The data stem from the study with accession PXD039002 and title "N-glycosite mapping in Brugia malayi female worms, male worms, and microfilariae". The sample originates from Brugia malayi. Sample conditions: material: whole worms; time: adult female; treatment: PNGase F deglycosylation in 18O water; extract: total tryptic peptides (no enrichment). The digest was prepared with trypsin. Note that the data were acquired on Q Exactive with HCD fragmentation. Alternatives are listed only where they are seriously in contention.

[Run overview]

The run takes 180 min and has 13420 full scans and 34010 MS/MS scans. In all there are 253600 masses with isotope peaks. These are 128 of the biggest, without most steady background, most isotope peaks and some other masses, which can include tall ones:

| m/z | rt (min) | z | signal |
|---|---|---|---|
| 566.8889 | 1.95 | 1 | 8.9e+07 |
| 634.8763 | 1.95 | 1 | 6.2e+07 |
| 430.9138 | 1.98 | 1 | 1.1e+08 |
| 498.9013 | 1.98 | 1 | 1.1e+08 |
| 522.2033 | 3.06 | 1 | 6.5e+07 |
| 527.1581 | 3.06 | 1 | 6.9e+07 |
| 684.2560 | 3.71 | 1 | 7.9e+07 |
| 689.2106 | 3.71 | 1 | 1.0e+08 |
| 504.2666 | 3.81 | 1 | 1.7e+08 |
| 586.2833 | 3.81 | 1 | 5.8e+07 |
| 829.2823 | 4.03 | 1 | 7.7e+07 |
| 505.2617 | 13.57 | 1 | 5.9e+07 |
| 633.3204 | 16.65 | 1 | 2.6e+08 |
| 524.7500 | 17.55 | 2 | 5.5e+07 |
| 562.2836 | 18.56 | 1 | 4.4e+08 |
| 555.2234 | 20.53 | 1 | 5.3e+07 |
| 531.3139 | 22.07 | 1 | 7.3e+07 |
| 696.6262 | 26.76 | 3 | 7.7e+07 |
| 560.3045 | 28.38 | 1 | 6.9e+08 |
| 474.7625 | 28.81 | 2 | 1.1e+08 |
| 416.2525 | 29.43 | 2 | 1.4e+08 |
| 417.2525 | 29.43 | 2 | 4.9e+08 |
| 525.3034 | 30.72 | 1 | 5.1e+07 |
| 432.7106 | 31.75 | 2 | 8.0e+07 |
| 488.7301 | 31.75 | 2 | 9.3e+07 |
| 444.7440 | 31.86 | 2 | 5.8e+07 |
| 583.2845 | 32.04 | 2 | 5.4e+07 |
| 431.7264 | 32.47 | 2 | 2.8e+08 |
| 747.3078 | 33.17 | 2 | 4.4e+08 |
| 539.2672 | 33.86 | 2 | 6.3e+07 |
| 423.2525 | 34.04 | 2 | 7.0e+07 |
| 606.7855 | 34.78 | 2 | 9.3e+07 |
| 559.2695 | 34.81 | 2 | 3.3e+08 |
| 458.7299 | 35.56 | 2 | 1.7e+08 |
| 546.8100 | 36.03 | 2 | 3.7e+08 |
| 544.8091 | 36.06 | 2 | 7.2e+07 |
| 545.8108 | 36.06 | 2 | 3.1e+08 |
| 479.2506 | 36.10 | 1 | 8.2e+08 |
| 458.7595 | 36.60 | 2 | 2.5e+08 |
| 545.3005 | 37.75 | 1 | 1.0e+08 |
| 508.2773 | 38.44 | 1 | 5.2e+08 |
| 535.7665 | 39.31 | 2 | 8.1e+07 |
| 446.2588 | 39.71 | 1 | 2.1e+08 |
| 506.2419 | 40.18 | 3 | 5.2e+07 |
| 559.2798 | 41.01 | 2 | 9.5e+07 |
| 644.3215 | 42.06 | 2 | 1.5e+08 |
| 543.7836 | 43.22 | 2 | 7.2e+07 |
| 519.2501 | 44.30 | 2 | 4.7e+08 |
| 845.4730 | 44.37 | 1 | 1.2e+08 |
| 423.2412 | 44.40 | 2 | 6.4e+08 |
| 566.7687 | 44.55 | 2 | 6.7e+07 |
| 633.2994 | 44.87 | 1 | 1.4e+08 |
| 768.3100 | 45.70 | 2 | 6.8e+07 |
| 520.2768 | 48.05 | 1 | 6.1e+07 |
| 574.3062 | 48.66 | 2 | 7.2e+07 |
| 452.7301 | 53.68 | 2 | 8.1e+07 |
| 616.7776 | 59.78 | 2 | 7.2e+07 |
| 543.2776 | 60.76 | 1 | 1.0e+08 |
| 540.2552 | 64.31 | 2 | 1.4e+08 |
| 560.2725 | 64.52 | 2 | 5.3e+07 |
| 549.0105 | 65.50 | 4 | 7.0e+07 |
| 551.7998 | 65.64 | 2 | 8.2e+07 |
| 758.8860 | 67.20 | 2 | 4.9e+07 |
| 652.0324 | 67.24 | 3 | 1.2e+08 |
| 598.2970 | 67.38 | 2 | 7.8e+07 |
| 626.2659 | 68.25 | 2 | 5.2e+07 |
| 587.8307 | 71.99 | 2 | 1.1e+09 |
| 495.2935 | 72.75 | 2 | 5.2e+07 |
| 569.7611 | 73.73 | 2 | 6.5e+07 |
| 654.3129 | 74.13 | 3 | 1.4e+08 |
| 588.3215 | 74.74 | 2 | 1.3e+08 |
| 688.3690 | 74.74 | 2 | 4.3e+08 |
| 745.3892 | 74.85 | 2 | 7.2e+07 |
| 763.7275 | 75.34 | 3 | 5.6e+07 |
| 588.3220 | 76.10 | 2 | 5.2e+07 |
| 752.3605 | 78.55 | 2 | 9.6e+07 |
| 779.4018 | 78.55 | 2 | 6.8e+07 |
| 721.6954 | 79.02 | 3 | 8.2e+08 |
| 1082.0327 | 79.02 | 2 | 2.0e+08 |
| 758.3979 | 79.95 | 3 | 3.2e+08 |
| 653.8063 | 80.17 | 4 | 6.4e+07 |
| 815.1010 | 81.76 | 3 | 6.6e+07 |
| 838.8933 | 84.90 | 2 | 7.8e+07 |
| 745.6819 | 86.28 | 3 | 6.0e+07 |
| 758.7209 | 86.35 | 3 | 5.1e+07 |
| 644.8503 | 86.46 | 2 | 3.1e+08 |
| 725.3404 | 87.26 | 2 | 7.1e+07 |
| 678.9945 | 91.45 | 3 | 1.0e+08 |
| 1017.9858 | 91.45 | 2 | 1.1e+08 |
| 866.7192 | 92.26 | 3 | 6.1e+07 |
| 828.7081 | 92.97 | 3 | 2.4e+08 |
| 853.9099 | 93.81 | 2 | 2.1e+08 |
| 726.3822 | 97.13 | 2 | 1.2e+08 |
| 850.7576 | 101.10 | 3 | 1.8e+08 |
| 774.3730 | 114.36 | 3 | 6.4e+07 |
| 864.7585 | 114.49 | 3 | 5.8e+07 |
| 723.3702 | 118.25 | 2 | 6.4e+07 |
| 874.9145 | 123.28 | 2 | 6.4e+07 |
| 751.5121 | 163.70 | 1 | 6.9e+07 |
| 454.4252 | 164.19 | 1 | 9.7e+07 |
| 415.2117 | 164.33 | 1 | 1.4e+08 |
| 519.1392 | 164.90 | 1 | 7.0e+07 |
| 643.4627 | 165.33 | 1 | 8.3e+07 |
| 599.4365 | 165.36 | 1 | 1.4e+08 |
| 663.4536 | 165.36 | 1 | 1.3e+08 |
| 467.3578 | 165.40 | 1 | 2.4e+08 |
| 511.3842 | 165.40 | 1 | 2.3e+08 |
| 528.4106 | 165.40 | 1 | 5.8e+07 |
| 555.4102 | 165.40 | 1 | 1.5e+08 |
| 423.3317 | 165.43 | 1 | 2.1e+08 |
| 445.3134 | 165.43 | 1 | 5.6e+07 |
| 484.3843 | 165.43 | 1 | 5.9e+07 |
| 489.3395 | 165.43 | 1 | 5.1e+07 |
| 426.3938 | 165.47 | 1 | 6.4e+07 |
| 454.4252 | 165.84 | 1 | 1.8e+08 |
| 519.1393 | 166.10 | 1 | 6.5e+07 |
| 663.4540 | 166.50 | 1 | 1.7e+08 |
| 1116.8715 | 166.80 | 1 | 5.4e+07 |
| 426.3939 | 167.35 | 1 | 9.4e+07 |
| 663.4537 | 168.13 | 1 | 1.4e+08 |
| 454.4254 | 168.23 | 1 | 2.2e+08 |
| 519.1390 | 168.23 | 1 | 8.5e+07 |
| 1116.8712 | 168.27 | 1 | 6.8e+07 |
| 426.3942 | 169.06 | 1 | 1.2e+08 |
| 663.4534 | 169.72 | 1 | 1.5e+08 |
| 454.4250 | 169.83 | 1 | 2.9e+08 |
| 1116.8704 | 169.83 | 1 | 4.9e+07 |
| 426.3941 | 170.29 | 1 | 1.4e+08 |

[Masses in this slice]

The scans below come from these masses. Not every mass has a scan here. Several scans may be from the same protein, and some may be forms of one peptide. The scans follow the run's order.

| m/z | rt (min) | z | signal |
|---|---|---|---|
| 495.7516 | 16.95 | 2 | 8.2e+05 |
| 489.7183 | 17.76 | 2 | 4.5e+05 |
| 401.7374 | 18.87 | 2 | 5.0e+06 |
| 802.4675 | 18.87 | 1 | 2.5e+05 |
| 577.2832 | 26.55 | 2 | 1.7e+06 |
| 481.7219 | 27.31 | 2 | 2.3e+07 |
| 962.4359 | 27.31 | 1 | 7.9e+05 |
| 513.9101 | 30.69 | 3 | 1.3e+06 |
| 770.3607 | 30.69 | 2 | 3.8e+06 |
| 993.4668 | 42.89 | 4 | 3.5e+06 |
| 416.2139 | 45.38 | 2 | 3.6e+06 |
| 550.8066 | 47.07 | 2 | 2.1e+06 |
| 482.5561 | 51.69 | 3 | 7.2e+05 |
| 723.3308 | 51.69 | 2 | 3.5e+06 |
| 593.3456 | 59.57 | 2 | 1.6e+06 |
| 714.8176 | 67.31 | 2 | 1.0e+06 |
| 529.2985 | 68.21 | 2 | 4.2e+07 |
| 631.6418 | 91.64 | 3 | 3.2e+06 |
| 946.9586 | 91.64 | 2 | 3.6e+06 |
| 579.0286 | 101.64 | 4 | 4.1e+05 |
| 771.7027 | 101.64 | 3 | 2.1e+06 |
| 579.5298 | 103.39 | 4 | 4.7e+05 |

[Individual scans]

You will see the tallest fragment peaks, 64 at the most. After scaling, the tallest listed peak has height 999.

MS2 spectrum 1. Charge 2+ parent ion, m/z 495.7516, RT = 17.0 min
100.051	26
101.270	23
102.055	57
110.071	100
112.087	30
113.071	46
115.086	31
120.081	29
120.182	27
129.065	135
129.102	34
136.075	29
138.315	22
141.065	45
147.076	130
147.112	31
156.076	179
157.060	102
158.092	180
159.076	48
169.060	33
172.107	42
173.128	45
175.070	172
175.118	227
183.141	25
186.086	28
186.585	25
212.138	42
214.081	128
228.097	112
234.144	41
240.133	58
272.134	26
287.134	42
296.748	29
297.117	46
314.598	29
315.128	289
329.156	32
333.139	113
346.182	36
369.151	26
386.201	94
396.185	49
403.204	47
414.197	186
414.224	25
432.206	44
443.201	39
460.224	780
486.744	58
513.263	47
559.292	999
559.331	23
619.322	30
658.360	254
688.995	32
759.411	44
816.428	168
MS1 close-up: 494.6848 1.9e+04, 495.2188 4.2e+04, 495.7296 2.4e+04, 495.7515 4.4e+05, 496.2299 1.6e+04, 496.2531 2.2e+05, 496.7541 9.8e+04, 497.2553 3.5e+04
Matched peaks: 559.292 y7; 460.224 y6; 315.128 b4-H2O; 658.360 y8; 175.118 y1; 414.197 b5-H2O; 158.092 y1-NH3; 175.070 b2; 816.428 y10; 147.076 a2; 214.081 b3-H2O; 333.139 b4; 157.060 b2-H2O; 486.744 parent-H2O^2; 159.076 int(GT); 513.263 b6-H2O; 403.204 y5; 141.065 int(GT-H2O); 432.206 b5; 759.411 y9; 443.201 y6-NH3; 346.182 y4; 329.156 y4-NH3; 112.087 imm R-NH3; 272.134 y3-NH3
Ranking: {"SSGTVVGGGGGR": "99%"}
Source protein: BMA-IFB-1, isoform b (bma-ifb-1, A0A0J9XVJ6)

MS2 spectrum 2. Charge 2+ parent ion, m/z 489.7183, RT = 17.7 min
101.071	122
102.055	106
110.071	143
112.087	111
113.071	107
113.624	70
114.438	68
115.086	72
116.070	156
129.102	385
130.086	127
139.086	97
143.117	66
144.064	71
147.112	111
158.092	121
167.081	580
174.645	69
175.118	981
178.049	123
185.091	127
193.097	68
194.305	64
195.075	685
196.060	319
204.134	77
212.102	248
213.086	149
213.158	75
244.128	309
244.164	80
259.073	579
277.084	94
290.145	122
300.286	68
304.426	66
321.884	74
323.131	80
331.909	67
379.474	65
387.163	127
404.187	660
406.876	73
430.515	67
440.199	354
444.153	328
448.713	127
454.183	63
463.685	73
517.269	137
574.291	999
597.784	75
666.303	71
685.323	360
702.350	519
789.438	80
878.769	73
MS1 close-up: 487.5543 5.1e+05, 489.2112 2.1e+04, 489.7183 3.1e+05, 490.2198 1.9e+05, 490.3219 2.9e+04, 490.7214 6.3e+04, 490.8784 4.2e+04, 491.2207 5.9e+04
Matched peaks: 574.291 y5; 175.118 y1; 404.187 y3; 259.073 b2-H2O; 702.350 y6; 685.323 y6-NH3; 444.153 b4-H2O; 213.086 b2-CH4SO; 517.269 y4; 387.163 y3-NH3; 290.145 y2; 101.071 imm Q; 158.092 y1-NH3; 112.087 imm R-NH3; 102.055 a1; 277.084 b2
Ranking: {"EM(ox)QGLNDR": "99%"}
Source protein: BMA-IFB-1, isoform b (bma-ifb-1, A0A0J9XVJ6)

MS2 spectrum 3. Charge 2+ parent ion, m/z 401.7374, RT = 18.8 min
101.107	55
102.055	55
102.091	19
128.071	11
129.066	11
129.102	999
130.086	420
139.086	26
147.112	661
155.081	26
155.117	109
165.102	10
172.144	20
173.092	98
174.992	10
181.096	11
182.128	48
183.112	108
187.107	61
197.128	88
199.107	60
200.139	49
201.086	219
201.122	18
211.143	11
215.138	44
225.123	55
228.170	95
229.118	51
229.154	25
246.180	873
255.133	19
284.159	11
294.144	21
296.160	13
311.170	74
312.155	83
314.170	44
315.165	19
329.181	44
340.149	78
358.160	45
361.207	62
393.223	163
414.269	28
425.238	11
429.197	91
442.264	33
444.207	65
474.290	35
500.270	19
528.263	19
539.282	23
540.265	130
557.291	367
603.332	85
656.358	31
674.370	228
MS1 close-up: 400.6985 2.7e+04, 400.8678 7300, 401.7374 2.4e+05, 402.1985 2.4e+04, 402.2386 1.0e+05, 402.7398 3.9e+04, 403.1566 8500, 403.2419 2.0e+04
Matched peaks: 129.102 y1-H2O; 246.180 y2; 147.112 y1; 130.086 y1-NH3; 557.291 b5; 674.370 y6; 201.086 int(AE); 393.223 parent-NH3^2; 540.265 b5-NH3; 183.112 b2-NH3; 173.092 int(AE-CO); 228.170 y2-H2O; 429.197 int(AEID); 603.332 y5; 312.155 b3-NH3; 340.149 int(EID-H2O); 311.170 b3-H2O; 361.207 y3; 102.055 imm E; 101.107 a1; 229.118 int(ID); 200.139 b2; 182.128 b2-H2O; 358.160 int(EID); 314.170 int(AEI); 329.181 b3; 474.290 y4; 442.264 b4; 656.358 b6; 414.269 a4; 229.154 y2-NH3; 539.282 b5-H2O; 172.144 a2; 201.122 int(ID-CO); 296.160 int(AEI-H2O); 425.238 b4-NH3
Ranking: {"KAEIDVK": "99%"}
Source protein: BMA-IFB-1, isoform b (bma-ifb-1, A0A0J9XVJ6)

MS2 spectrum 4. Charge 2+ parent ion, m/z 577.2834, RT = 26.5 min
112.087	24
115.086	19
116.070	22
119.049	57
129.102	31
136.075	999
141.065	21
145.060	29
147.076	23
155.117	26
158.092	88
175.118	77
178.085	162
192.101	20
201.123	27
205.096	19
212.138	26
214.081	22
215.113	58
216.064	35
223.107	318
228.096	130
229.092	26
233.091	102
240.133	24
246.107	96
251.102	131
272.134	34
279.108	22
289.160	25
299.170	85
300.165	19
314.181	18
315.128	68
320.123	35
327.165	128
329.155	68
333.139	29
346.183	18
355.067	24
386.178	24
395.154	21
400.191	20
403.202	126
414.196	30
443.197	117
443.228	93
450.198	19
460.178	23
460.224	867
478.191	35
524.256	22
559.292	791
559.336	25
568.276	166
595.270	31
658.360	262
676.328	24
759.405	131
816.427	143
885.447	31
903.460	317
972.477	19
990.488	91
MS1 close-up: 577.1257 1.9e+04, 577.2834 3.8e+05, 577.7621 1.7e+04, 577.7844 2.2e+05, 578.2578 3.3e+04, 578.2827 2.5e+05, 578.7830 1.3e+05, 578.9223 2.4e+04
Compared with scan 1, this peptide measures about 163.06 Da heavier. The peaks in common include that scan's y1, y4, y5, y6, y7, y8, y9 and y10. Moved by the same mass: that scan's b5 to 595.270 (b6 here).
Matched peaks: 136.075 imm Y; 460.224 y6; 559.292 y7; 223.107 a2; 903.460 y11; 658.360 y8; 568.276 parent-H2O^2; 816.427 y10; 759.405 y9; 251.102 b2; 228.096 int(SGT-H2O); 403.202 y5; 443.197 y6-NH3; 233.091 b2-H2O; 246.107 int(SGT); 443.228 y11-H2O^2; 990.488 y12; 158.092 y1-NH3; 175.118 y1; 329.155 y4-NH3; 215.113 y2-NH3; 478.191 b5-H2O; 320.123 b3-H2O; 272.134 y3-NH3; 885.447 y11-H2O; 595.270 b6; 145.060 int(SG); 333.139 int(SSGT); 201.123 int(TV); 229.092 int(GGGG); 289.160 y3; 676.328 b7-H2O; 386.178 y5-NH3; 112.087 imm R-NH3; 395.154 b4; 972.477 y12-H2O; 346.183 y4
Ranking: {"YSSGTVVGGGGGR": "99%"}
Source protein: BMA-IFB-1, isoform b (bma-ifb-1, A0A0J9XVJ6)

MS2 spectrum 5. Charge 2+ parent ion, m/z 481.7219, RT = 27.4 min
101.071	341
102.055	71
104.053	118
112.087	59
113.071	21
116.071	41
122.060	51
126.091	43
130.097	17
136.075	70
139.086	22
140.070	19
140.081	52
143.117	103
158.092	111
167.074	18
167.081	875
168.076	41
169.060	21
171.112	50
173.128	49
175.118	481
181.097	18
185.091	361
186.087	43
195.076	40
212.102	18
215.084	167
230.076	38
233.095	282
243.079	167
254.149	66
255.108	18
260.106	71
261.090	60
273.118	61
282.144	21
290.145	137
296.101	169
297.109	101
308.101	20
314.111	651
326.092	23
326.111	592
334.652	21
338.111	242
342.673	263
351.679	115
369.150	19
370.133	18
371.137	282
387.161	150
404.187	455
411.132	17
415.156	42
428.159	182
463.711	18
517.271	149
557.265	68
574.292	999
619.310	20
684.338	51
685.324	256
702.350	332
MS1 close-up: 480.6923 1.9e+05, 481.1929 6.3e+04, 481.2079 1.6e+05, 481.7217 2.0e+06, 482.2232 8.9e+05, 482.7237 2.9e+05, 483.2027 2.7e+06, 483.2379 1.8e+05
Relative to scan 2, the neutral mass is about 15.99 Da lighter. Shared peaks include scan 2's y1, y2, y3, y4, y5 and y6. Moved by the same mass: that scan's b2 to 261.090.
Matched peaks: 574.292 y5; 175.118 y1; 404.187 y3; 101.071 imm Q; 702.350 y6; 233.095 a2; 371.137 b3-H2O; 342.673 y6-H2O^2; 685.324 y6-NH3; 428.159 b4-H2O; 243.079 b2-H2O; 387.161 y3-NH3; 517.271 y4; 290.145 y2; 104.053 imm M; 351.679 y6^2; 158.092 y1-NH3; 143.117 int(GL-CO); 260.106 int(MQ); 102.055 a1; 557.265 y5-NH3; 273.118 y2-NH3; 261.090 b2; 112.087 imm R-NH3; 684.338 y6-H2O; 171.112 int(GL); 186.087 int(QG); 230.076 int(ND)
Ranking: {"EMQGLNDR": "99%"}
Source protein: BMA-IFB-1, isoform b (bma-ifb-1, A0A0J9XVJ6)

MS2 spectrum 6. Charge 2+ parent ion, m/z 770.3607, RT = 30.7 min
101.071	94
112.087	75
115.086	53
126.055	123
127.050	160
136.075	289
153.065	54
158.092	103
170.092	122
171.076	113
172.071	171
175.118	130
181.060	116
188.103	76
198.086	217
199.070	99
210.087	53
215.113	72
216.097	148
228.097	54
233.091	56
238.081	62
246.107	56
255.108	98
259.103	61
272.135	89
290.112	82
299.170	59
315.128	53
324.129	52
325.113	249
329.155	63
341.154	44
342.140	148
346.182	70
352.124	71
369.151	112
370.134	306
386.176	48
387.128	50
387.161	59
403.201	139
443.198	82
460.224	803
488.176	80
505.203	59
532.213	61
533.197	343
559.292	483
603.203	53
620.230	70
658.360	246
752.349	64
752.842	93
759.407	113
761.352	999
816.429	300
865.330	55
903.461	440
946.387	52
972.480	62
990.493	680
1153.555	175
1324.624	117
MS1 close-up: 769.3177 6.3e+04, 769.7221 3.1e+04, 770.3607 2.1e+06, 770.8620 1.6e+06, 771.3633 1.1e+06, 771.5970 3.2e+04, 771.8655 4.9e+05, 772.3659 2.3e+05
Compared with scan 4, the neutral mass is about 386.15 Da heavier. Recurring here: that scan's y5, y6, y7, y8, y9, y10, y11 and y12.
Matched peaks: 761.352 parent-H2O^2; 460.224 y6; 990.493 y12; 559.292 y7; 903.461 y11; 533.197 b5-NH3; 370.134 b4-NH3; 816.429 y10; 136.075 imm Y; 658.360 y8; 198.086 b2-H2O; 1153.555 y13; 172.071 int(GN); 216.097 b2; 403.201 y5; 175.118 y1; 1324.624 y15; 759.407 y9; 369.151 b4-H2O; 158.092 y1-NH3; 199.070 b2-NH3; 255.108 b3-H2O; 101.071 a1; 272.135 y3-NH3; 443.198 y6-NH3; 188.103 a2; 112.087 imm R-NH3; 215.113 y2-NH3; 620.230 b6-NH3; 346.182 y4; 329.155 y4-NH3; 972.480 y12-H2O; 259.103 int(SGN); 532.213 b5-H2O; 387.161 b4; 246.107 int(SGT); 865.330 b9-NH3; 228.097 int(SGT-H2O); 386.176 y5-NH3
Ranking: {"QSGNYSSGTVVGGGGGR": "99%"}
Source protein: BMA-IFB-1, isoform b (bma-ifb-1, A0A0J9XVJ6)

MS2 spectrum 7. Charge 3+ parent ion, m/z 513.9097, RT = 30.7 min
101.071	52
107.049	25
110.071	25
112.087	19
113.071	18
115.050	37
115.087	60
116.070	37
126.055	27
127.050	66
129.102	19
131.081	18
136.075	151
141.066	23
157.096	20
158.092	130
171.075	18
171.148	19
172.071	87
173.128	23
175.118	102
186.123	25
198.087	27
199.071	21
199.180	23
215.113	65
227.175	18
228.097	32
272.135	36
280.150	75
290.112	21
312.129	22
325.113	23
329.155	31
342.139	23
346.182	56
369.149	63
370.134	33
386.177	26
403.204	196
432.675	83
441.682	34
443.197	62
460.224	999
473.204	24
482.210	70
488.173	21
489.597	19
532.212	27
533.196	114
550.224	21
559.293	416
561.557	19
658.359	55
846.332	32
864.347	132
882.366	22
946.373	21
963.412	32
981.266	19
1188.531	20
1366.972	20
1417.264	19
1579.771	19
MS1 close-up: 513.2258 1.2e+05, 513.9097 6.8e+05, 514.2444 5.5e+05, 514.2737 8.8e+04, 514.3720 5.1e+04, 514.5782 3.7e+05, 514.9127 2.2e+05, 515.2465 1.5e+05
Same neutral mass as scan 6, in a different charge state and at about the same time. The peaks in common include scan 6's y1, y4, y5, y6, y7 and y8.
Matched peaks: 460.224 y6; 559.293 y7; 403.204 y5; 136.075 imm Y; 864.347 b9-H2O; 158.092 y1-NH3; 533.196 b5-NH3; 175.118 y1; 172.071 int(GN); 280.150 y7^2; 215.113 y2-NH3; 369.149 b4-H2O; 443.197 y6-NH3; 346.182 y4; 658.359 y8; 101.071 a1; 115.050 int(GG); 272.135 y3-NH3; 370.134 b4-NH3; 963.412 b10-H2O; 329.155 y4-NH3; 532.212 b5-H2O; 198.087 b2-H2O; 386.177 y5-NH3; 199.071 b2-NH3; 550.224 b5; 157.096 int(VG); 112.087 imm R-NH3; 129.102 int(VG-CO)
Ranking: {"QSGNYSSGTVVGGGGGR": "90%"}
Source protein: BMA-IFB-1, isoform b (bma-ifb-1, A0A0J9XVJ6)

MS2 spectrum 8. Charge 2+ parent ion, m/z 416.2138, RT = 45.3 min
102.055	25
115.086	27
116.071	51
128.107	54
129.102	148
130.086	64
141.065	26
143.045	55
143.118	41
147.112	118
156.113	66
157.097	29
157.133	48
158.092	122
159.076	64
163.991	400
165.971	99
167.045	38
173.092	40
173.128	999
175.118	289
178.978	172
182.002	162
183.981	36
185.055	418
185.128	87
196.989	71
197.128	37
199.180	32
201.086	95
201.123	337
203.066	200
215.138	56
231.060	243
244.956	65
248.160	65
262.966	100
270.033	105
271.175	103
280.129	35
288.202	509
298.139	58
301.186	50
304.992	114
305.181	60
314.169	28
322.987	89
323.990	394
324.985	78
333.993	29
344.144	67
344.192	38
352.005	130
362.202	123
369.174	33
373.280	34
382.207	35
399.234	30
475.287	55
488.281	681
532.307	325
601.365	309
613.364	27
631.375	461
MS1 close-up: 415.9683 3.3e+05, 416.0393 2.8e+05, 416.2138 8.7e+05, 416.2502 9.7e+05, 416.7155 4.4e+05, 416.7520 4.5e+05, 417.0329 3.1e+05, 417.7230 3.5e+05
Matched peaks: none made
Ranking: unassigned
Seems to contain ions of: SLVGLGGTK (2+), giving 147.112 y1; 201.123 b2; 248.160 y2; 305.181 y3; 362.202 y4; 475.287 y5; 532.307 y6; 631.375 y7

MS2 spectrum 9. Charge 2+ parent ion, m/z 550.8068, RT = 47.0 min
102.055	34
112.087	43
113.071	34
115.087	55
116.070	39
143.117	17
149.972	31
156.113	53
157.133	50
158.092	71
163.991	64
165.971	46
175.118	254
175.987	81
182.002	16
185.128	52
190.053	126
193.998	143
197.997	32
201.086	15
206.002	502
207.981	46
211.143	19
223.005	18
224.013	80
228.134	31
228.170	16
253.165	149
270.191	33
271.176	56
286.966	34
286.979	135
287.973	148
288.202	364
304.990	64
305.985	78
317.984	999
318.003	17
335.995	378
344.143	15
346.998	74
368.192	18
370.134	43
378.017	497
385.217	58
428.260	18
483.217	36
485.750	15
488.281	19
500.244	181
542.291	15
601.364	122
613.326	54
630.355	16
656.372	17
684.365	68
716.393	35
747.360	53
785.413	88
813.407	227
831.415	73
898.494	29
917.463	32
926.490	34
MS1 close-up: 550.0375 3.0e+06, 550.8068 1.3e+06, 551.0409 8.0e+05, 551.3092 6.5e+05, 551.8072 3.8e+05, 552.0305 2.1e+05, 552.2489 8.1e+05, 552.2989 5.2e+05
Matched peaks: 288.202 y2; 175.118 y1; 813.407 b7; 500.244 b4; 253.165 b2-NH3; 601.364 y5; 785.413 a7; 831.415 y7; 158.092 y1-NH3; 684.365 b6; 385.217 b3; 271.176 y2-NH3; 613.326 b5; 112.087 imm R-NH3; 483.217 b4-NH3; 716.393 y6; 102.055 imm E; 926.490 b8; 270.191 b2; 898.494 a8; 488.281 y4; 368.192 b3-NH3; 656.372 a6; 542.291 parent-NH3^2; 485.750 y8-NH3^2; 344.143 int(DDL)
Ranking: {"LRDDLAEIR": "99%"}
Source protein: BMA-IFB-1, isoform b (bma-ifb-1, A0A0J9XVJ6)

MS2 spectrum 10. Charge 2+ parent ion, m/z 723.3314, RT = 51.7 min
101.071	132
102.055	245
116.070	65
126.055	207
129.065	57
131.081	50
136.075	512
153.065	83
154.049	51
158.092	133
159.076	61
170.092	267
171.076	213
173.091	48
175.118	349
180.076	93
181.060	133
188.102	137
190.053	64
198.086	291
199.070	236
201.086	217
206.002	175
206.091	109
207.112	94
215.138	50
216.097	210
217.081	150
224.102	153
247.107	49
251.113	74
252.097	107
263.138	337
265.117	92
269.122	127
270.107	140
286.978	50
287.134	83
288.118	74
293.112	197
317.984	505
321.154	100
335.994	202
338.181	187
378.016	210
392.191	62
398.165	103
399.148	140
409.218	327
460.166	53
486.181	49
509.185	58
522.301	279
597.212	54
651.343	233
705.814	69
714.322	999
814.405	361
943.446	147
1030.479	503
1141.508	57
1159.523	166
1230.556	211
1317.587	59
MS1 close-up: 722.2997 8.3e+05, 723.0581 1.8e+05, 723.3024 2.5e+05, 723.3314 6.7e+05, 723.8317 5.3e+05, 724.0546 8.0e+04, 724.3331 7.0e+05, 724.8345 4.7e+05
Matched peaks: 714.322 parent-H2O^2; 136.075 imm Y; 1030.479 y8; 814.405 y6; 175.118 y1; 409.218 y3; 198.086 b2-H2O; 522.301 y4; 102.055 imm E; 199.070 b2-NH3; 651.343 y5; 201.086 int(AE); 1230.556 y10; 216.097 b2; 293.112 int(EY); 338.181 y2; 1159.523 y9; 217.081 int(ES); 943.446 y7; 270.107 b3-NH3; 399.148 b4-NH3; 188.102 a2; 158.092 y1-NH3; 101.071 a1; 269.122 b3-H2O; 398.165 b4-H2O; 321.154 y2-NH3; 265.117 int(EY-CO); 287.134 b3; 288.118 int(SAE); 392.191 y3-NH3; 159.076 int(SA); 1317.587 y11; 509.185 int(ESEY); 1141.508 y9-H2O; 131.081 int(SA-CO); 486.181 b5-NH3; 173.091 int(AE-CO)
Ranking: {"QSAESEYEIAYR": "99%"}
Source protein: BMA-IFB-1, isoform b (bma-ifb-1, A0A0J9XVJ6)

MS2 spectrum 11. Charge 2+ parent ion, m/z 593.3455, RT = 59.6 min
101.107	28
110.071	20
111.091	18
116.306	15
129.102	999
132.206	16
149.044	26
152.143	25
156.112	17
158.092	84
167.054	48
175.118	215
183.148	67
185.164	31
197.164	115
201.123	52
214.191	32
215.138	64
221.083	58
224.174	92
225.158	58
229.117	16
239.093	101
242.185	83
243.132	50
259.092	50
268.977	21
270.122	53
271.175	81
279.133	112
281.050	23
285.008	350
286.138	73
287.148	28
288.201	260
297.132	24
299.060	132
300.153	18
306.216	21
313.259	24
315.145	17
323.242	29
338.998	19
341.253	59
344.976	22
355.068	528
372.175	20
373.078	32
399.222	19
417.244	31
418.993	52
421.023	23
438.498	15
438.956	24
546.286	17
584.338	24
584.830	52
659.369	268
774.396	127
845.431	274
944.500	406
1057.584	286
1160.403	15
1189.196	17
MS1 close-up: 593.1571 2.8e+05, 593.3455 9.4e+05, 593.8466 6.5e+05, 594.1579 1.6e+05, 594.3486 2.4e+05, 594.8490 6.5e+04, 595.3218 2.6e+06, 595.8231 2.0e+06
Matched peaks: 944.500 y8; 1057.584 y9; 845.431 y7; 659.369 y5; 288.201 y2; 175.118 y1; 774.396 y6; 224.174 b2-H2O; 158.092 y1-NH3; 242.185 b2; 271.175 y2-NH3; 286.138 int(VAD); 215.138 int(LE-CO); 341.253 b3; 225.158 b2-NH3; 584.830 parent-NH3^2; 201.123 int(DL-CO); 243.132 int(LE); 259.092 int(EE); 214.191 a2; 417.244 y3; 323.242 b3-H2O; 101.107 a1; 584.338 parent-H2O^2; 313.259 a3; 372.175 int(LEE); 399.222 int(LVAD); 300.153 int(ADL); 546.286 y4; 229.117 int(DL)
Ranking: {"KLVADLEELR": "99%"}
Source protein: BMA-IFB-1, isoform b (bma-ifb-1, A0A0J9XVJ6)

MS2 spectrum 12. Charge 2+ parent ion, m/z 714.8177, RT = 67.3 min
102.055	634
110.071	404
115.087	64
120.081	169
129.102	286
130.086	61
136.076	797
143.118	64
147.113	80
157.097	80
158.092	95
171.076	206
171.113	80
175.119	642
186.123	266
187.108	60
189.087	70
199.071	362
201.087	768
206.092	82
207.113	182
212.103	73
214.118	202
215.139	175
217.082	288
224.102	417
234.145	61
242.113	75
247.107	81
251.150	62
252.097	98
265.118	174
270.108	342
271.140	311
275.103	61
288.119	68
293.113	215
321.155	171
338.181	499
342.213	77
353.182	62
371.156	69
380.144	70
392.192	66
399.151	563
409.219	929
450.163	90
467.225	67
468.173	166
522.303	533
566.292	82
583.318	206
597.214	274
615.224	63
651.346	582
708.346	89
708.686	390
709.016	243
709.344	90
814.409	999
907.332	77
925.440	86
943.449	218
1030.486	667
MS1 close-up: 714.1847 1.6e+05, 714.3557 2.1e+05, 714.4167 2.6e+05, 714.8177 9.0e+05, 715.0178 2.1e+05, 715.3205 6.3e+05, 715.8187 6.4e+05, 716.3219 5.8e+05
Compared with scan 10, the neutral mass is about 17.03 Da lighter. Shared peaks include that scan's y1, y2, y3, y4, y5, y6, y7 and y8. Shifted by that mass: that scan's b2 to 199.071, b3 to 270.108.
Matched peaks: 814.409 y6; 409.219 y3; 136.076 imm Y; 201.087 int(AE); 1030.486 y8; 175.119 y1; 102.055 imm E; 651.346 y5; 399.151 b4; 522.303 y4; 338.181 y2; 199.071 b2; 270.108 b3; 217.082 int(ES); 597.214 b6-H2O; 943.449 y7; 293.113 int(EY); 171.076 a2; 265.118 int(EY-CO); 321.155 y2-NH3; 468.173 b5-H2O; 252.097 b3-H2O; 158.092 y1-NH3; 925.440 y7-H2O; 907.332 b8; 242.113 a3; 189.087 int(ES-CO); 380.144 int(SEY); 371.156 a4; 288.119 int(SAE); 392.192 y3-NH3; 615.224 b6; 275.103 int(EY-H2O)
Ranking: {"(pyro)-QSAESEYEIAYR": "99%"}
Source protein: BMA-IFB-1, isoform b (bma-ifb-1, A0A0J9XVJ6)

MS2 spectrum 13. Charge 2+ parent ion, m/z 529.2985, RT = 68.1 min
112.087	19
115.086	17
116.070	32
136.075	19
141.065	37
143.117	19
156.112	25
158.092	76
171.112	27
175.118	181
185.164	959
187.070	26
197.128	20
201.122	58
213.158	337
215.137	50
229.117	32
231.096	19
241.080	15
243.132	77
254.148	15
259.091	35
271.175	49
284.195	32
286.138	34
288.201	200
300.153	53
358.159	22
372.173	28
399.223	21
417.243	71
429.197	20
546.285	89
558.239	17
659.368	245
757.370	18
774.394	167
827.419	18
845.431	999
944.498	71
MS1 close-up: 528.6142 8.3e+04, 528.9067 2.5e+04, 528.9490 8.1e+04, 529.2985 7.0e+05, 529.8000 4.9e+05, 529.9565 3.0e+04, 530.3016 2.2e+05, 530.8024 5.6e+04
Compared with scan 11, this peptide measures about 128.09 Da lighter. Recurring here: scan 11's y1, y2, y3, y4, y5, y6, y7 and y8. Moved by the same mass: scan 11's b3 to 213.158 (b2 here).
Matched peaks: 845.431 y7; 185.164 a2; 213.158 b2; 659.368 y5; 288.201 y2; 175.118 y1; 774.394 y6; 546.285 y4; 243.132 int(LE); 158.092 y1-NH3; 944.498 y8; 417.243 y3; 201.122 int(DL-CO); 300.153 int(ADL); 215.137 int(LE-CO); 271.175 y2-NH3; 259.091 int(EE); 286.138 int(VAD); 284.195 b3; 229.117 int(DL); 372.173 int(LEE); 171.112 int(VA); 187.070 int(AD); 358.159 int(DLE); 399.223 b4; 429.197 int(ADLE); 112.087 imm R-NH3; 143.117 int(VA-CO); 231.096 int(EE-CO); 757.370 y6-NH3; 827.419 y7-H2O; 241.080 int(EE-H2O)
Ranking: {"LVADLEELR": "99%"}
Source protein: BMA-IFB-1, isoform b (bma-ifb-1, A0A0J9XVJ6)

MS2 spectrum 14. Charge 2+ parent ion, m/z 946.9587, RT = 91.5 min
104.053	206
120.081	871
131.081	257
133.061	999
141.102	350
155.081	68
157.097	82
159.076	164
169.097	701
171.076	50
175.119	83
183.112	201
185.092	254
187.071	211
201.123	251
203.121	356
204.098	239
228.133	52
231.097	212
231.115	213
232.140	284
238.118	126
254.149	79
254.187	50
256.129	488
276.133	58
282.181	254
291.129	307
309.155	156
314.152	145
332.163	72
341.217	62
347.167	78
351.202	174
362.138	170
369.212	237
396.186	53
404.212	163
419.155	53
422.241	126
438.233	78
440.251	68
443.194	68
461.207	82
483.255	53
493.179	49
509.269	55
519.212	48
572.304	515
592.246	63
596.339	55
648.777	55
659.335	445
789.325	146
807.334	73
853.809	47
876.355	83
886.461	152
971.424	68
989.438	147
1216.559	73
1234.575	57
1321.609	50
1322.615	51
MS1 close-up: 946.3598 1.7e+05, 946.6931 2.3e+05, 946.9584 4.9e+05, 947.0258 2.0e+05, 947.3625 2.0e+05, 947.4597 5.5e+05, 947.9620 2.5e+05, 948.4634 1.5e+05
Matched peaks: 133.061 y1; 169.097 int(PA); 572.304 y6; 256.129 int(SPA); 659.335 y7; 203.121 a2; 141.102 int(PA-CO); 291.129 y3; 131.081 int(SA-CO); 185.092 int(SP); 282.181 int(PAL); 201.123 int(VT); 204.098 y2; 369.212 int(ISPA); 231.115 b2; 231.097 int(TE); 187.071 y2-NH3; 104.053 imm M; 183.112 int(VT-H2O); 362.138 int(TEM); 159.076 int(SA); 404.212 y4; 886.461 y10; 989.438 b10-H2O; 789.325 b8-H2O; 314.152 b3-H2O; 238.118 int(SPA-H2O); 876.355 b9-H2O; 157.097 int(SP-CO); 461.207 b4; 807.334 b8; 1216.559 b13-H2O; 332.163 b3; 440.251 int(PALSA); 443.194 b4-H2O; 592.246 b5; 341.217 int(IGGI); 1234.575 b13; 228.133 int(IGG); 1322.615 b14+i; 1321.609 b14
Ranking: {"MVTEMGSASIGGISPALSAN": "99%"}
Source protein: BMA-IFB-1, isoform b (bma-ifb-1, A0A0J9XVJ6)

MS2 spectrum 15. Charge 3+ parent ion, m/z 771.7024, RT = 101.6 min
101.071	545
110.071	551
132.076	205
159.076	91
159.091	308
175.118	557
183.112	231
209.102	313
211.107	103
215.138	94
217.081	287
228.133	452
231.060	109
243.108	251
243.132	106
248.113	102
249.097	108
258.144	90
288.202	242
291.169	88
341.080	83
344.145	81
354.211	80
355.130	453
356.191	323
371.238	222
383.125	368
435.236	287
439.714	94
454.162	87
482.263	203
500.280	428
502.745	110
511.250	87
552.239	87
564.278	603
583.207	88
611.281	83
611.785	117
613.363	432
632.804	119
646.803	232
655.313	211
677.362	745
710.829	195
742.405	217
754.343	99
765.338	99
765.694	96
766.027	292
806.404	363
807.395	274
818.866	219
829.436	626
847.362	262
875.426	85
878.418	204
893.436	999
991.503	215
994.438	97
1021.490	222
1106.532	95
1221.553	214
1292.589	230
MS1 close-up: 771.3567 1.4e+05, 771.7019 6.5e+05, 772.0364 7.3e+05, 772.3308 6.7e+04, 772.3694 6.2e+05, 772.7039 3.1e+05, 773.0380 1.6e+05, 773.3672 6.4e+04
Matched peaks: 893.436 y7; 677.362 y5; 829.436 y7-CH4SO; 564.278 y4; 175.118 y1; 110.071 imm H; 101.071 imm Q; 228.133 b2; 613.363 y5-CH4SO; 500.280 y4-CH4SO; 806.404 y6; 356.191 b3; 209.102 int(HA); 159.091 imm W; 766.027 parent-NH3^3; 217.081 int(SE); 435.236 y3; 243.108 int(NQ); 288.202 y2; 646.803 b11^2; 1292.589 b11; 371.238 y3-CH4SO; 1021.490 y8; 818.866 b14^2; 742.405 y6-CH4SO; 991.503 b8; 1221.553 b10; 878.418 b7; 710.829 b12^2; 611.785 b10^2+i; 231.060 int(DD); 243.132 int(EL); 211.107 b2-NH3; 754.343 b13^2; 765.694 parent-H2O^3; 1106.532 b9; 215.138 int(EL-CO); 439.714 b7^2; 511.250 y8^2; 611.281 b10^2; 344.145 int(IDD)
Ranking: {"INQWQHAIDDAQSELEM(ox)LR": "99%"}
Source protein: BMA-IFB-1, isoform b (bma-ifb-1, A0A0J9XVJ6)

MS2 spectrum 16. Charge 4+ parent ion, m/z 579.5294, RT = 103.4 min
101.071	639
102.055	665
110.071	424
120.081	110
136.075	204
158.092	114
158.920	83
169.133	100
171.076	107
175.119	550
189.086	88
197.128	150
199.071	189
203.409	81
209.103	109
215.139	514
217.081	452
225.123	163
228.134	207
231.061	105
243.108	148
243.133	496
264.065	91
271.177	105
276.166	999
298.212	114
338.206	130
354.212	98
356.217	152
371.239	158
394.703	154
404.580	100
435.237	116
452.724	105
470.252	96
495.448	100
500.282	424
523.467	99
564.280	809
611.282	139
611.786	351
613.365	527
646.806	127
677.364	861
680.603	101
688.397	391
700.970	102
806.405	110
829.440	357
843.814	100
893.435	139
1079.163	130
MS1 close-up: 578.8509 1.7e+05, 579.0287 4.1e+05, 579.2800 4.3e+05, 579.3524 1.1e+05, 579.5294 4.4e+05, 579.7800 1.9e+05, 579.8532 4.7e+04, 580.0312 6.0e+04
Matched peaks: 677.364 y5; 564.280 y4; 102.055 imm E; 101.071 imm Q; 175.119 y1; 613.365 y5-CH4SO; 110.071 imm H; 500.282 y4-CH4SO; 829.440 y7-CH4SO; 611.786 b10^2+i; 228.134 b2; 371.239 y3-CH4SO; 394.703 y6-H2O^2; 611.282 b10^2; 893.435 y7; 646.806 b11^2; 435.237 y3; 158.092 y1-NH3; 806.405 y6; 271.177 y2-NH3
Ranking: {"INQWQHAIDDAQSELEM(ox)LR at M+2": "99%"}
Source protein: BMA-IFB-1, isoform b (bma-ifb-1, A0A0J9XVJ6)

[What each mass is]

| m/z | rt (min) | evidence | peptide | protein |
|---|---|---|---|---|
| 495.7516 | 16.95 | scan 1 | SSGTVVGGGGGR | bma-ifb-1 |
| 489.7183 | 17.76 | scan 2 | EM(ox)QGLNDR | bma-ifb-1 |
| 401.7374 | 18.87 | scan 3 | KAEIDVK | bma-ifb-1 |
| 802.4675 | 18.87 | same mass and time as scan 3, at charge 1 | KAEIDVK | bma-ifb-1 |
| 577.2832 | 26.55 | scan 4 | YSSGTVVGGGGGR | bma-ifb-1 |
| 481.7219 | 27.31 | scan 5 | EMQGLNDR | bma-ifb-1 |
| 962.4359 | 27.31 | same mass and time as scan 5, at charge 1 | EMQGLNDR | bma-ifb-1 |
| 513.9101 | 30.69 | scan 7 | QSGNYSSGTVVGGGGGR | bma-ifb-1 |
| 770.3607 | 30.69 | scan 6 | QSGNYSSGTVVGGGGGR | bma-ifb-1 |
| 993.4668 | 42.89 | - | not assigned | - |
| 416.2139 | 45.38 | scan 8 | not assigned | - |
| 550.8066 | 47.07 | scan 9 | LRDDLAEIR | bma-ifb-1 |
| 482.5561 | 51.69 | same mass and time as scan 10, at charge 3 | QSAESEYEIAYR | bma-ifb-1 |
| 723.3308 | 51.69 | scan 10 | QSAESEYEIAYR | bma-ifb-1 |
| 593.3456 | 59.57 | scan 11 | KLVADLEELR | bma-ifb-1 |
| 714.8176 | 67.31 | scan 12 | (pyro)-QSAESEYEIAYR | bma-ifb-1 |
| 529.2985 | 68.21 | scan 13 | LVADLEELR | bma-ifb-1 |
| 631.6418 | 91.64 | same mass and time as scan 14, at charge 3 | MVTEMGSASIGGISPALSAN | bma-ifb-1 |
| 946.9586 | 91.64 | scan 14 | MVTEMGSASIGGISPALSAN | bma-ifb-1 |
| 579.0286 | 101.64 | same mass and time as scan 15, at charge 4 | INQWQHAIDDAQSELEM(ox)LR | bma-ifb-1 |
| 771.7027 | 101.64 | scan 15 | INQWQHAIDDAQSELEM(ox)LR | bma-ifb-1 |
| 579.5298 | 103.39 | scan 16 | INQWQHAIDDAQSELEM(ox)LR at M+2 | bma-ifb-1 |

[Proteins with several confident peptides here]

- Scans 1, 2, 3, 4, 5, 6, 7, 9, 10, 11, 12, 13, 14, 15 and 16: 11 peptides of BMA-IFB-1, isoform b (bma-ifb-1, A0A0J9XVJ6). These scans cover residues 6-17, 32-48, 52-71, 86-93, 110-119, 151-157, 161-169 and 186-204 of its 591 residues.